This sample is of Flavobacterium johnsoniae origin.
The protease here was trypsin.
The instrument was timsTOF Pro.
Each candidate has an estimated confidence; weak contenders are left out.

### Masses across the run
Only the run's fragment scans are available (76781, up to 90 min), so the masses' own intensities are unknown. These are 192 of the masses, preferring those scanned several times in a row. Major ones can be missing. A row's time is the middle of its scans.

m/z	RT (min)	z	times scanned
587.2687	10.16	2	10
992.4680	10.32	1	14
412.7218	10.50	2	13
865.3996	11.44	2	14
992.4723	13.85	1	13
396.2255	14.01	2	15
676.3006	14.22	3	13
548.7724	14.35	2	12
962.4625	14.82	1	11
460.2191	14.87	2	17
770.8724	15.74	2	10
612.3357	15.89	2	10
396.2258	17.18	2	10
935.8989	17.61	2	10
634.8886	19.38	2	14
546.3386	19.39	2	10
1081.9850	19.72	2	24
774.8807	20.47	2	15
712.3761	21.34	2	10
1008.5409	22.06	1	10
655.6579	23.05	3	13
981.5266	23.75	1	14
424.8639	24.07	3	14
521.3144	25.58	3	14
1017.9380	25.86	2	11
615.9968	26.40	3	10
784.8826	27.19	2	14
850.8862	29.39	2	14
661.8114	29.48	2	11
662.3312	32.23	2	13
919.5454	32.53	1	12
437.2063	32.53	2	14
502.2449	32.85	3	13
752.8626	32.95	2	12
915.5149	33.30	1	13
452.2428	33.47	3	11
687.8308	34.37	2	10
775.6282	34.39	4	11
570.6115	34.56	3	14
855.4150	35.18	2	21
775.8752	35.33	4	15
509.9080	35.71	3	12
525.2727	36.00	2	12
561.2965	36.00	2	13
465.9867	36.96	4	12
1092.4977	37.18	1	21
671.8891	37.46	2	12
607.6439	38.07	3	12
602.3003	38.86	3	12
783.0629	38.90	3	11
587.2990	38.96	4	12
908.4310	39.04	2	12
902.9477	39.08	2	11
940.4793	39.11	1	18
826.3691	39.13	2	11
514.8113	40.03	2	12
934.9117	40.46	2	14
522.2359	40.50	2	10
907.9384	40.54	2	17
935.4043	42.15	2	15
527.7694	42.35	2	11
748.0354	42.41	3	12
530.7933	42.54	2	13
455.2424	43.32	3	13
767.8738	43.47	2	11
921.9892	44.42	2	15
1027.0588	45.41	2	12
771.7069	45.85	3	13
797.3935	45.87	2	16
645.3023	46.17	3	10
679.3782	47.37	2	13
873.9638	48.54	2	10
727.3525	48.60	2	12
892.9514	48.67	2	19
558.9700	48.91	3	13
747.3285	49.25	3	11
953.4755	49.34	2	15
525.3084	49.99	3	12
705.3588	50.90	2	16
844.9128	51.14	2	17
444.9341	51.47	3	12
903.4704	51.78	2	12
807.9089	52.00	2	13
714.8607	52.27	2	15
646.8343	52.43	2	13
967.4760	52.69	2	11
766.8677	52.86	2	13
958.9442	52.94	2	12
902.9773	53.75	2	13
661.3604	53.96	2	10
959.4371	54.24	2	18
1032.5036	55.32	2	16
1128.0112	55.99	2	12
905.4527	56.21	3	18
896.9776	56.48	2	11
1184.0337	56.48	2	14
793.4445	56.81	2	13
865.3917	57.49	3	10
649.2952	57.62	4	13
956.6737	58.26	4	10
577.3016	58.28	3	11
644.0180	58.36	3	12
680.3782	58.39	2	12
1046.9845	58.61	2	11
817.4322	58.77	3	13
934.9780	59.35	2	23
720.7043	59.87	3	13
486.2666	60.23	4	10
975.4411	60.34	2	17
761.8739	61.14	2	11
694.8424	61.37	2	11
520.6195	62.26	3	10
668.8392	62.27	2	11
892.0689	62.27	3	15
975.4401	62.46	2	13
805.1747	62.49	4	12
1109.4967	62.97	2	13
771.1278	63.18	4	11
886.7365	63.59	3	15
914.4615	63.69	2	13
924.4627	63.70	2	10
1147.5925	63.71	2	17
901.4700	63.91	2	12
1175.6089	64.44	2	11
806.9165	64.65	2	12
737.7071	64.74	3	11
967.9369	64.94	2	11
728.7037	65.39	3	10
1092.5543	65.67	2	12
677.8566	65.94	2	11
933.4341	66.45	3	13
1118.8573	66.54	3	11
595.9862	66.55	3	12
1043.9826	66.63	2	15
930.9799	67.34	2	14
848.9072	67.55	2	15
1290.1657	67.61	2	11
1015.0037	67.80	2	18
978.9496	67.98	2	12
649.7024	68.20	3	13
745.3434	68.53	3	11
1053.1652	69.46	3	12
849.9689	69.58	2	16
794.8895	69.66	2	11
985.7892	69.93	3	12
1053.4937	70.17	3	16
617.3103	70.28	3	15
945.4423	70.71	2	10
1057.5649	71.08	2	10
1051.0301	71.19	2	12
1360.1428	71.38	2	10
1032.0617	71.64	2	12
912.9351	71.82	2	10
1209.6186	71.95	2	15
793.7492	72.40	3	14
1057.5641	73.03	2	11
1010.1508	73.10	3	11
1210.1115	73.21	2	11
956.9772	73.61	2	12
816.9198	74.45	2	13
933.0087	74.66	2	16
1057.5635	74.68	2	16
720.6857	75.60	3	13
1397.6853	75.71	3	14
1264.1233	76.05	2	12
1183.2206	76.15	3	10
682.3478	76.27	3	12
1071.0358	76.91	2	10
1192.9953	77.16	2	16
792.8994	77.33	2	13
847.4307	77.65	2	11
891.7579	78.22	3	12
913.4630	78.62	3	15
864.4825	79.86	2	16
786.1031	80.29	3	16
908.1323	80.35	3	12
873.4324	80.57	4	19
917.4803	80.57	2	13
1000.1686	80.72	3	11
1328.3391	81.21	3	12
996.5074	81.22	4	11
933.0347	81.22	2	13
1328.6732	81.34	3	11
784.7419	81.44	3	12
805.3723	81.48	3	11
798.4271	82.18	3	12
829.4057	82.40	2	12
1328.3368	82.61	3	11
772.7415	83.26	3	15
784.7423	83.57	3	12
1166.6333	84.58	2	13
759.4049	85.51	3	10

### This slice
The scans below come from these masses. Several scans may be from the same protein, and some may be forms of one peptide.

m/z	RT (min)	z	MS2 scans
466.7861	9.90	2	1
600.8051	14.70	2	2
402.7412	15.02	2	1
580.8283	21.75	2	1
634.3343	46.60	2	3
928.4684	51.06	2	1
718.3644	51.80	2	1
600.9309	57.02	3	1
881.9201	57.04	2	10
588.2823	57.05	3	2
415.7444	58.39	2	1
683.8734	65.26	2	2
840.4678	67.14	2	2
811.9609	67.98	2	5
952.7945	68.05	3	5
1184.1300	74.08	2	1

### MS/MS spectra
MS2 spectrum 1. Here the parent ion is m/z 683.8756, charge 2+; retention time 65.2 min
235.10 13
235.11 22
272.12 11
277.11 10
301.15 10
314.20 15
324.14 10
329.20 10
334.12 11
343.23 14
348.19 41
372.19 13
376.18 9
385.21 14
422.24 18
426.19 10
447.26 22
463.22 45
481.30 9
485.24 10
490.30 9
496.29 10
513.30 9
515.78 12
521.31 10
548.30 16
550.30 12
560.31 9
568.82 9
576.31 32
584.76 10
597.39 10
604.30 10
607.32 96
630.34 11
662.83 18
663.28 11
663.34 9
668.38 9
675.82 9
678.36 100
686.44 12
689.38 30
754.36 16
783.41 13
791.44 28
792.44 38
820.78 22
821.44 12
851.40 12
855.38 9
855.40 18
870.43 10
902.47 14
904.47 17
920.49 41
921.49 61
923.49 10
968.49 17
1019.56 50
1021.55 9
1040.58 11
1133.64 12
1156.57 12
Annotated peaks: 422.24 y3 +QFK, 550.30 y4 +Q, 607.32 y5 +G, 678.36 y6 +A, 791.44 y7 +I, 920.49 y8 +E, 1019.56 y9 +V, 235.11 b2 +YA, 348.19 b3 +I, 447.26 b4 +V, 576.31 b5 +E, 689.38 b6 +I, 902.47 y8-H2O
Top hit: YAIVEIAGQQFK
Conf.: 99%
Could also be: none close

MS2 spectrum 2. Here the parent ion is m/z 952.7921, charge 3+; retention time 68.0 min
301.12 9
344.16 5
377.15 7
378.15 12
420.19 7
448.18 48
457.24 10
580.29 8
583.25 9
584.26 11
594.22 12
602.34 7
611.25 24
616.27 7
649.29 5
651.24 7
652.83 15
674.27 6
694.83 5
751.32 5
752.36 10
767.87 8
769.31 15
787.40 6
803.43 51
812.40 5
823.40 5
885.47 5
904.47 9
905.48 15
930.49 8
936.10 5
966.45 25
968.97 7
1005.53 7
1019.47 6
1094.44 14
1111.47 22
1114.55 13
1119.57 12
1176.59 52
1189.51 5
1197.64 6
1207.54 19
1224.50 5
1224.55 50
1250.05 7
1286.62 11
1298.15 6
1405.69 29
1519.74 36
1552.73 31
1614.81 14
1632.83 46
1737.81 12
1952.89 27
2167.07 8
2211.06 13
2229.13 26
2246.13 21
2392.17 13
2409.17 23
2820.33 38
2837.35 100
Annotated peaks: 602.34 y5, 803.43 y7 +SN, 904.47 y8 +T, 1005.53 y9 +T, 1119.57 y10 +N, 1176.59 y11 +G, 652.83 y12²⁺ +Q, 1405.69 y13 +T, 1519.74 y14 +N, 1632.83 y15 +L, 2246.13 y21, 2409.17 y22 +Y, 377.15 b3 +FDN, 448.18 b4 +A, 611.25 b5 +Y, 769.31 b7 +GT, 1111.47 b10 +NDL, 1224.55 b11 +I, 1552.73 b14 +LNT, 1737.81 b16 +QG, 1952.89 b18 +NT, 580.29 y11-NH3²⁺, 1286.62 y12-H2O, 694.83 y13-NH3²⁺, 1614.81 y15-H2O, 2229.13 y21-NH3, 1114.55 y21-H2O²⁺, 2392.17 y22-NH3, 594.22 b5-NH3, 651.24 b6-NH3, 1094.44 b10-NH3, 1207.54 b11-NH3, 420.19 a4, 301.12 int(DNA), 457.24 int(LNTQ)
Top hit: FDNAYGTNDLILNTQGNTTSNNEVLK
Conf.: 99%
Could also be: none close

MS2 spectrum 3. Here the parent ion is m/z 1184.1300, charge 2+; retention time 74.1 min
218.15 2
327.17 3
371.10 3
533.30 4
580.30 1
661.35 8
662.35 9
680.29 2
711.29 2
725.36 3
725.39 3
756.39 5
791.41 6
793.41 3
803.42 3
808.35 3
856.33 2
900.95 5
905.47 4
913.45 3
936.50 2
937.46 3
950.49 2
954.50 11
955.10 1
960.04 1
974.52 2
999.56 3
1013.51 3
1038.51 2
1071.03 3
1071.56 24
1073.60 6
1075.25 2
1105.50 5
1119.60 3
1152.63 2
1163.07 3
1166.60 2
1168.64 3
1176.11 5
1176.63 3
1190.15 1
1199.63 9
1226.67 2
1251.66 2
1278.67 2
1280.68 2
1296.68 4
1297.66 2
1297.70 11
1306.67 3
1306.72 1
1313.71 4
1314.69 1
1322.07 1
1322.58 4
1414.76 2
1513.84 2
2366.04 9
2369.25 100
Annotated peaks: 218.15 y2 +AK, 533.30 y5 +SVE, 661.35 y7 +GA, 974.52 y10 +AIE, 1071.56 y11 +P, 1199.63 y13 +GA, 1071.03 y22²⁺, 954.50 b9, 1168.64 b11 +TL, 1296.68 b13 +GA, 936.50 b9-H2O, 937.46 b9-NH3, 1038.51 b10-NH3, 1278.67 b13-H2O
Top hit: LLLDDNGNVTLGAPAIEGASVEAK
Conf.: 90%
Could also be: none close

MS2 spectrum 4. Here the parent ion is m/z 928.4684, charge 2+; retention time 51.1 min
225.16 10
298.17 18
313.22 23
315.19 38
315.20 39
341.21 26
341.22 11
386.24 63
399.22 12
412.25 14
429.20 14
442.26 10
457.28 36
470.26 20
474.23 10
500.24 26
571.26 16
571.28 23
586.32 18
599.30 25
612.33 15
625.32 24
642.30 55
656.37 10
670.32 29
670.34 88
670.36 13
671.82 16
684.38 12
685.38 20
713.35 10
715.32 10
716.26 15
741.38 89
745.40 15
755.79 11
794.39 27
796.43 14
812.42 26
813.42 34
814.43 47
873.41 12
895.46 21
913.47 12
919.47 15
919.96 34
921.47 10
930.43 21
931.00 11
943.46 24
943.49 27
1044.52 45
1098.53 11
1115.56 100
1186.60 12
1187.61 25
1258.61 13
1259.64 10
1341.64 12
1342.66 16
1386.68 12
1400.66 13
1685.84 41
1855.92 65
Annotated peaks: 315.20 y3 +PKA, 386.24 y4 +A, 457.28 y5 +A, 586.32 y6 +E, 685.38 y7 +V, 814.43 y8 +E, 943.46 y9 +E, 1044.52 y10 +T, 1115.56 y11 +A, 1186.60 y12 +A, 1386.68 y14 +EA, 1685.84 y17 +VAE, 341.22 b4, 470.26 b5 +E, 599.30 b6 +E, 670.34 b7 +A, 741.38 b8 +A, 812.42 b9 +A, 913.47 b10 +T, 298.17 y3-NH3, 796.43 y8-H2O, 1098.53 y11-NH3, 895.46 b10-H2O, 313.22 a4, 919.47 parent-H2O²⁺, 919.96 parent-NH3²⁺, 1855.92 parent, 399.22 int(VVAE), 429.20 int(VAEE)
Top hit: AVVAEEAAATEEVEAAPKA
Conf.: 99%
Could also be: none close

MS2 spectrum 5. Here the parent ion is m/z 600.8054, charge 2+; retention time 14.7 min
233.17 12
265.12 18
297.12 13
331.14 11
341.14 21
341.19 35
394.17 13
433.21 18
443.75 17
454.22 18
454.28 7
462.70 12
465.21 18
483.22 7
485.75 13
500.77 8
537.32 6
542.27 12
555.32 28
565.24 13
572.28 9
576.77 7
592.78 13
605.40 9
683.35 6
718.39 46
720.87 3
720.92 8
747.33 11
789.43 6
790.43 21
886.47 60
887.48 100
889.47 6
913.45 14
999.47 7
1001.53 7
Annotated peaks: 341.19 y3 +HGK, 454.28 y4 +I, 555.32 y5 +T, 718.39 y6 +Y, 789.43 y7 +A, 886.47 y8 +P, 443.75 y8²⁺, 500.77 y9²⁺ +N, 483.22 b5, 747.33 b7 +YT, 537.32 y5-H2O, 297.12 b3-H2O, 394.17 b4-H2O, 465.21 b5-H2O, 265.12 int(YT), 433.21 int(PAYT), 683.35 int(PAYTIH)
Top hit: EANPAYTIHGK
Conf.: 99%
Could also be: none close

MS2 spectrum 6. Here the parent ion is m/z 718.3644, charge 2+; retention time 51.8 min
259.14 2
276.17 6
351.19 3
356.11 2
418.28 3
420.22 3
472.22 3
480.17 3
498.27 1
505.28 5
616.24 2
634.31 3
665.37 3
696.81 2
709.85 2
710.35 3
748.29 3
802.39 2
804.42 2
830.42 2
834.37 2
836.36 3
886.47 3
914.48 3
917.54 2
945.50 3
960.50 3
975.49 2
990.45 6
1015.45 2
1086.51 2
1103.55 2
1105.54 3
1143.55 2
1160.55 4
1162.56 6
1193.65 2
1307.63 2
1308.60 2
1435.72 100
Annotated peaks: 834.37 y6, 990.45 y8 +GV, 1160.55 y10 +GI, 1307.63 y11 +F, 276.17 b2 +KF, 975.49 b9, 1103.55 b10 +Q, 1143.55 y10-NH3, 259.14 b2-NH3, 1086.51 b10-NH3, 709.85 parent-NH3²⁺, 1435.72 parent, 710.35 parent-NH3²⁺ M+1
Top hit: KFGIGVDEEQWK
Conf.: 90%
Could also be: none close

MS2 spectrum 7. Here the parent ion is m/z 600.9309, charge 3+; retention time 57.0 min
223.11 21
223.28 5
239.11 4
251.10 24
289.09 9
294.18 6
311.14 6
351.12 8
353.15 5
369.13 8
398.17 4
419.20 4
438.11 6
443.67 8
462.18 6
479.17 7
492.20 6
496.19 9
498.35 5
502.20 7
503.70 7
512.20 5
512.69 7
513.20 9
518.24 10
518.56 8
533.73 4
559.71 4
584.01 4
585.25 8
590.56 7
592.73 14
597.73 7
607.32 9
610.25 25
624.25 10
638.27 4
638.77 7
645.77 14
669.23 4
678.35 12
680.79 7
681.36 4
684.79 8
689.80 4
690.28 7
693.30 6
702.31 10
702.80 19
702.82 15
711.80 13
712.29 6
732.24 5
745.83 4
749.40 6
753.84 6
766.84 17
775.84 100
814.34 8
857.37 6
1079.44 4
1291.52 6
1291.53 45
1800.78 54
Annotated peaks: 294.18 y2 +FK, 607.32 y5 +GQQ, 678.35 y6 +A, 749.40 y7 +A, 610.25 y11²⁺, 645.77 y12²⁺ +A, 702.31 y13²⁺ +I, 775.84 y14²⁺ +F, 857.37 y15²⁺ +Y, 251.10 b2 +SY, 398.17 b3 +F, 693.30 y13-H2O²⁺, 766.84 y14-H2O²⁺, 223.11 a2, 1800.78 parent
Top hit: SYFIADESTAAGQQFK and a calcium ion in place of two protons (+37.947 Da), position not fixed by the fragments
Conf.: 90%
Could also be: none close

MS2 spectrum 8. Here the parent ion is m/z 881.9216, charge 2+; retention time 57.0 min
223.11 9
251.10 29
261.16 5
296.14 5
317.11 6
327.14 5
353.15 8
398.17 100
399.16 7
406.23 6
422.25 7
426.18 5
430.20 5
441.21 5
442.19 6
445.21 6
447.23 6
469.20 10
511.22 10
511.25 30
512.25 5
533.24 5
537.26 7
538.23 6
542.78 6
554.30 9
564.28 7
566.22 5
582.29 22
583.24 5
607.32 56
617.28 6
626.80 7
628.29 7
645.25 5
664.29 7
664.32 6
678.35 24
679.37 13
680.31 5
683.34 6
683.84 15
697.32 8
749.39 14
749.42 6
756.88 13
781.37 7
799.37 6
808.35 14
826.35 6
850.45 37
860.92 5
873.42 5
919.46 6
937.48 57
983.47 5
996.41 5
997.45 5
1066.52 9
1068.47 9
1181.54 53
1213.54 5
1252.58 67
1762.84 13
Relative to scan 7, this peptide measures about 37.94 Da lighter. The peaks in common include scan 7's b2, b3, y5, y6 and y7. Moved by the same mass, divided by the ion's charge: scan 7's y12²⁺ to 626.80, y13²⁺ to 683.34, y14²⁺ to 756.88.
Annotated peaks: 422.25 y3 +QFK, 607.32 y5 +GQ, 678.35 y6 +A, 749.39 y7 +A, 850.45 y8 +T, 937.48 y9 +S, 1066.52 y10 +E, 1181.54 y11 +D, 1252.58 y12 +A, 626.80 y12²⁺, 683.34 y13²⁺ +I, 756.88 y14²⁺ +F, 251.10 b2 +SY, 398.17 b3 +F, 511.25 b4 +I, 582.29 b5 +A, 697.32 b6 +D, 826.35 b7 +E, 1213.54 b12, 919.46 y9-H2O, 564.28 b5-H2O, 808.35 b7-H2O, 223.11 a2, 554.30 a5, 873.42 parent-NH3²⁺, 1762.84 parent, 447.23 int(FIAD)
Top hit: SYFIADESTAAGQQFK
Conf.: 99%
Could also be: none close

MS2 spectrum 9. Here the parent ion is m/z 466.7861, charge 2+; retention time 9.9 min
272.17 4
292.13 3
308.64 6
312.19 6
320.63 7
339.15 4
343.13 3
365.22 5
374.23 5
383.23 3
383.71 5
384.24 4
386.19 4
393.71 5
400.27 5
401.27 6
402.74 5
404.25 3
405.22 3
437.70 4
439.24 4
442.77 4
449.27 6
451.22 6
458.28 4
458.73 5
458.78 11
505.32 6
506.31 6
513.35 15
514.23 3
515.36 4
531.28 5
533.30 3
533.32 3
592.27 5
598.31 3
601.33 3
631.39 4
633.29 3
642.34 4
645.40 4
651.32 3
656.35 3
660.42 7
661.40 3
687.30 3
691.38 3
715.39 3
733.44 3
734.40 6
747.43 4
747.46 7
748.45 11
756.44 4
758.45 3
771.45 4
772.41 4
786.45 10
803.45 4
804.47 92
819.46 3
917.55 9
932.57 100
Annotated peaks: 272.17 y2 +PR, 400.27 y3 +K, 513.35 y4 +L, 660.42 y5 +F, 747.46 y6 +S, 374.23 y6²⁺, 804.47 y7 +G, 402.74 y7²⁺, 533.32 b5, 661.40 b6 +K, 758.45 b7 +P, 383.23 y3-NH3, 365.22 y6-H2O²⁺, 786.45 y7-H2O, 505.32 a5, 458.28 parent-NH3²⁺, 932.57 parent, 292.13 int(GSF), 405.22 int(GSFL)
Top hit: KGSFLKPR
Conf.: 99%
Could also be: none close

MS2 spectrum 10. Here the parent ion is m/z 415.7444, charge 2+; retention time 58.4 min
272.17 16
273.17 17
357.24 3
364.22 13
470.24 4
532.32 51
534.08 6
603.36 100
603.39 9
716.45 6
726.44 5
Annotated peaks: 272.17 y2 +PR, 532.32 y4 +LF, 603.36 y5 +A, 716.45 y6 +L
Top hit: NLALFPR
Conf.: 90%
Could also be: none close

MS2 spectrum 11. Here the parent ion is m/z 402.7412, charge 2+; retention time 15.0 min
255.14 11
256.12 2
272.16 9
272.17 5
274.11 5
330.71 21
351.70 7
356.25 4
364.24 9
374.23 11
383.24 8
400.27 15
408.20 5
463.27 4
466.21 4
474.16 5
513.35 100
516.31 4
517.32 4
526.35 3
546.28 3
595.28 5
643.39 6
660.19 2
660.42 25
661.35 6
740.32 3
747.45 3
Relative to scan 9, this peptide measures about 128.09 Da lighter. The peaks in common include scan 9's y2, y3, y4, y5, y6 and y6²⁺.
Annotated peaks: 272.17 y2 +PR, 400.27 y3 +K, 513.35 y4 +L, 660.42 y5 +F, 330.71 y5²⁺, 747.45 y6 +S, 374.23 y6²⁺, 255.14 y2-NH3, 383.24 y3-NH3, 643.39 y5-NH3, 274.11 b3-H2O
Top hit: GSFLKPR
Conf.: 99%
Could also be: none close

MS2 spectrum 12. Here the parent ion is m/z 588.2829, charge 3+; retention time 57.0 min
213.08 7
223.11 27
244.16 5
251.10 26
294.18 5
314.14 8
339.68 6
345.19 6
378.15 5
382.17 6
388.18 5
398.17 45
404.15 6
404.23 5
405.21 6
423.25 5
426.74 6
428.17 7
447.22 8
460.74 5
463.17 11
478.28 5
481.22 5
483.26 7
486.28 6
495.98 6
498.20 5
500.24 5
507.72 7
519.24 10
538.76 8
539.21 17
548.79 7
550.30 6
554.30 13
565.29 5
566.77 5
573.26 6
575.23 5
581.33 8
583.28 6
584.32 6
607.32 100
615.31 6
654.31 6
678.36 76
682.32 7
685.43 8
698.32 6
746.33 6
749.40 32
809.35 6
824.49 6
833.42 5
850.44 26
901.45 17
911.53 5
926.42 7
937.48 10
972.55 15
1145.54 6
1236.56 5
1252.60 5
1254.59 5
The same neutral mass as scan 8, at another charge and at about the same time. Recurring here: that scan's b2, b3, y5, y6, y7, y8, y9 and y12.
Annotated peaks: 294.18 y2 +FK, 550.30 y4 +QQ, 607.32 y5 +G, 678.36 y6 +A, 339.68 y6²⁺, 749.40 y7 +A, 850.44 y8 +T, 937.48 y9 +S, 1252.60 y12 +ADE, 251.10 b2 +SY, 398.17 b3 +F, 404.23 y3-H2O, 405.21 y3-NH3, 833.42 y8-NH3, 223.11 a2, 314.14 int(GQQ), 447.22 int(FIAD)
Top hit: SYFIADESTAAGQQFK
Conf.: 99%
Could also be: none close

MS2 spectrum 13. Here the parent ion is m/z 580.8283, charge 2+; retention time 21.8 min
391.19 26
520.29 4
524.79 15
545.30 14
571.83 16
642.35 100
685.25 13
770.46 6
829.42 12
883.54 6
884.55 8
Annotated peaks: 545.30 y5, 642.35 y6 +P, 770.46 y7 +K, 883.54 y8 +L, 391.19 b3 +NYL, 571.83 parent-H2O²⁺
Top hit: NYLKPAEVAR
Conf.: 90%
Could also be: none close

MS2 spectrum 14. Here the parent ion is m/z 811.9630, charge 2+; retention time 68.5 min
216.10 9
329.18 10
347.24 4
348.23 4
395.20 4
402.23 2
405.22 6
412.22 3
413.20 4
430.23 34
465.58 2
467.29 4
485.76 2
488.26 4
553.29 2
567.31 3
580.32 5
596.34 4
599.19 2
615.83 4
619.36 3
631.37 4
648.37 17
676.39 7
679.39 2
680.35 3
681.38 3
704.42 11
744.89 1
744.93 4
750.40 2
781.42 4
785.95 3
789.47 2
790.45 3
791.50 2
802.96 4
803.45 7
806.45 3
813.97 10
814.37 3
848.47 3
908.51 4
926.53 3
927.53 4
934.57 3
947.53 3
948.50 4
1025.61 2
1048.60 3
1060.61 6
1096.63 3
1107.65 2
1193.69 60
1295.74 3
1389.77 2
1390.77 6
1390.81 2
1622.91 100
Annotated peaks: 347.24 y3 +LSK, 676.39 y6 +ITD, 789.47 y7 +I, 926.53 y8 +H, 1025.61 y9 +V, 1096.63 y10 +A, 1193.69 y11 +P, 704.42 y13²⁺ +IT, 216.10 b2 +TN, 329.18 b3 +I, 430.23 b4 +T, 947.53 b9, 1060.61 b10 +I, 1389.77 b13 +TDL, 908.51 y8-H2O, 1390.81 y13-NH3, 412.22 b4-H2O, 413.20 b4-NH3, 580.32 b6-H2O, 679.39 b7-H2O, 680.35 b7-NH3, 402.23 a4, 802.96 parent-H2O²⁺, 803.45 parent-NH3²⁺, 1622.91 parent, 405.22 int(PAVH), 927.53 y8 M+1
Top hit: TNITPAVHIITDLSK
Conf.: 99%
Could also be: none close

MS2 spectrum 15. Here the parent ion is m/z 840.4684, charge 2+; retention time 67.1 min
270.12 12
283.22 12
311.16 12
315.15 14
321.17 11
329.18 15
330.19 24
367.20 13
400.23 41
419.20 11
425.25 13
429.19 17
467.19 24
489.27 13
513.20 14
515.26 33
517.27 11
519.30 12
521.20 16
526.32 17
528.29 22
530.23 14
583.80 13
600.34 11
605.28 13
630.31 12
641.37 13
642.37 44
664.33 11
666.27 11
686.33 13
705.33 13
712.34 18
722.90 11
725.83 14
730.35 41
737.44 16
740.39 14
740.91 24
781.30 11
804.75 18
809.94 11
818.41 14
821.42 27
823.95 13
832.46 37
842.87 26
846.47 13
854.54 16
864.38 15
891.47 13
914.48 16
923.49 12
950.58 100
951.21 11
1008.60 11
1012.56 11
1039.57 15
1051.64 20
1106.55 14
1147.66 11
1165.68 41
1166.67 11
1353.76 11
Annotated peaks: 400.23 y3 +QPR, 528.29 y4 +Q, 641.37 y5 +L, 950.58 y8 +PVL, 1051.64 y9 +T, 526.32 y9²⁺, 1165.68 y10 +N, 740.39 y12²⁺ +QW, 329.18 b3 +VTQ, 515.26 b4 +W, 730.35 b6 +NT, 1039.57 b9 +PVL, 737.44 y6-NH3, 1147.66 y10-H2O, 712.34 b6-H2O, 429.19 int(QWN)
Top hit: VTQWNTPVLLQQPR
Conf.: 99%
Could also be: none close

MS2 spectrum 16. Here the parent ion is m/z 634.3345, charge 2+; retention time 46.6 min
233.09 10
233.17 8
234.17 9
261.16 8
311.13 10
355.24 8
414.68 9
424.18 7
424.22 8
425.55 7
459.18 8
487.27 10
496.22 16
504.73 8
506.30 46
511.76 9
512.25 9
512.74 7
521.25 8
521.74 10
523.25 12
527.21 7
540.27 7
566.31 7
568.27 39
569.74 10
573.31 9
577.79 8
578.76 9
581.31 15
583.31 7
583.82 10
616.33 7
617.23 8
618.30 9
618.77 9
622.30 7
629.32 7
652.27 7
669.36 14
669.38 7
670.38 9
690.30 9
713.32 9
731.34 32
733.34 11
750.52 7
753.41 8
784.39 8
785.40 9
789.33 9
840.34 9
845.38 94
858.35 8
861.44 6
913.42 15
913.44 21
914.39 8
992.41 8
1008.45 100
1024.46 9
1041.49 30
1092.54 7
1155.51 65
Annotated peaks: 506.30 y4, 669.36 y5 +Y, 784.39 y6 +D, 913.44 y7 +E, 1041.49 y8 +Q, 521.25 y8²⁺, 577.79 y9²⁺ +I, 355.24 b3 +LIQ, 1024.46 y8-NH3, 512.25 y8-H2O²⁺, 512.74 y8-NH3²⁺
Top hit: LIQEDYPYVK
Conf.: 99%
Could also be: none close
Further peaks fit a co-eluting peptide: IFYNYTYER [z=2] - 261.16 b2, 424.22 b3, 731.34 y5, 845.38 y6, 1008.45 y7, 1155.51 y8

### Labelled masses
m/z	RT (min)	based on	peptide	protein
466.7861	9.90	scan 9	KGSFLKPR	Oxidoreductase domain protein (A5FKS2)
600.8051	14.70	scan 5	EANPAYTIHGK	Oxidoreductase domain protein (A5FKS2)
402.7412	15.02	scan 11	GSFLKPR	Oxidoreductase domain protein (A5FKS2)
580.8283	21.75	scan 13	NYLKPAEVAR	Short-chain dehydrogenase/reductase SDR (A5FDG5)
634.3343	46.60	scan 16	LIQEDYPYVK	Oxidoreductase domain protein (A5FKS2)
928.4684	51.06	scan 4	AVVAEEAAATEEVEAAPKA	rplU
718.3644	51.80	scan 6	KFGIGVDEEQWK	Hypothetical lipoprotein (A5F9W8)
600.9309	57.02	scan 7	SYFIADESTAAGQQFK, carrying a calcium ion in place of two protons (+37.947 Da) at an undetermined site	Hypothetical lipoprotein (A5F9W8)
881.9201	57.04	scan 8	SYFIADESTAAGQQFK	Hypothetical lipoprotein (A5F9W8)
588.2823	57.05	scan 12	SYFIADESTAAGQQFK	Hypothetical lipoprotein (A5F9W8)
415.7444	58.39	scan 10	NLALFPR	Glycosidase (A5FNK7)
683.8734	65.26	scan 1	YAIVEIAGQQFK	rplU
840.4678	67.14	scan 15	VTQWNTPVLLQQPR	Glycosidase (A5FNK7)
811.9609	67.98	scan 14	TNITPAVHIITDLSK	Hypothetical lipoprotein (A5F9W8)
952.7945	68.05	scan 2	FDNAYGTNDLILNTQGNTTSNNEVLK	Hypothetical lipoprotein (A5F9W8)
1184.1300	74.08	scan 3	LLLDDNGNVTLGAPAIEGASVEAK	rplU

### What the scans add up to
- Scans 1, 3 and 4: 3 peptides of Large ribosomal subunit protein bL21 (rplU, A5FJP5). These scans cover residues 2-13, 39-62 and 115-133 of its 147 residues.
- Scans 2, 6, 7, 8, 12 and 14: 4 peptides of Hypothetical lipoprotein (Fjoh_5006, A5F9W8). These scans cover residues 39-64, 92-107, 120-131 and 205-219 of its 266 residues.
- Scans 5, 9, 11 and 16: 4 peptides of Oxidoreductase domain protein (Fjoh_1166, A5FKS2). These scans cover residues 41-50 and 232-250 of its 346 residues.
- Scans 10 and 15: 2 peptides of Glycosidase (Fjoh_0171, A5FNK7). These scans cover residues 330-336 and 361-374 of its 488 residues.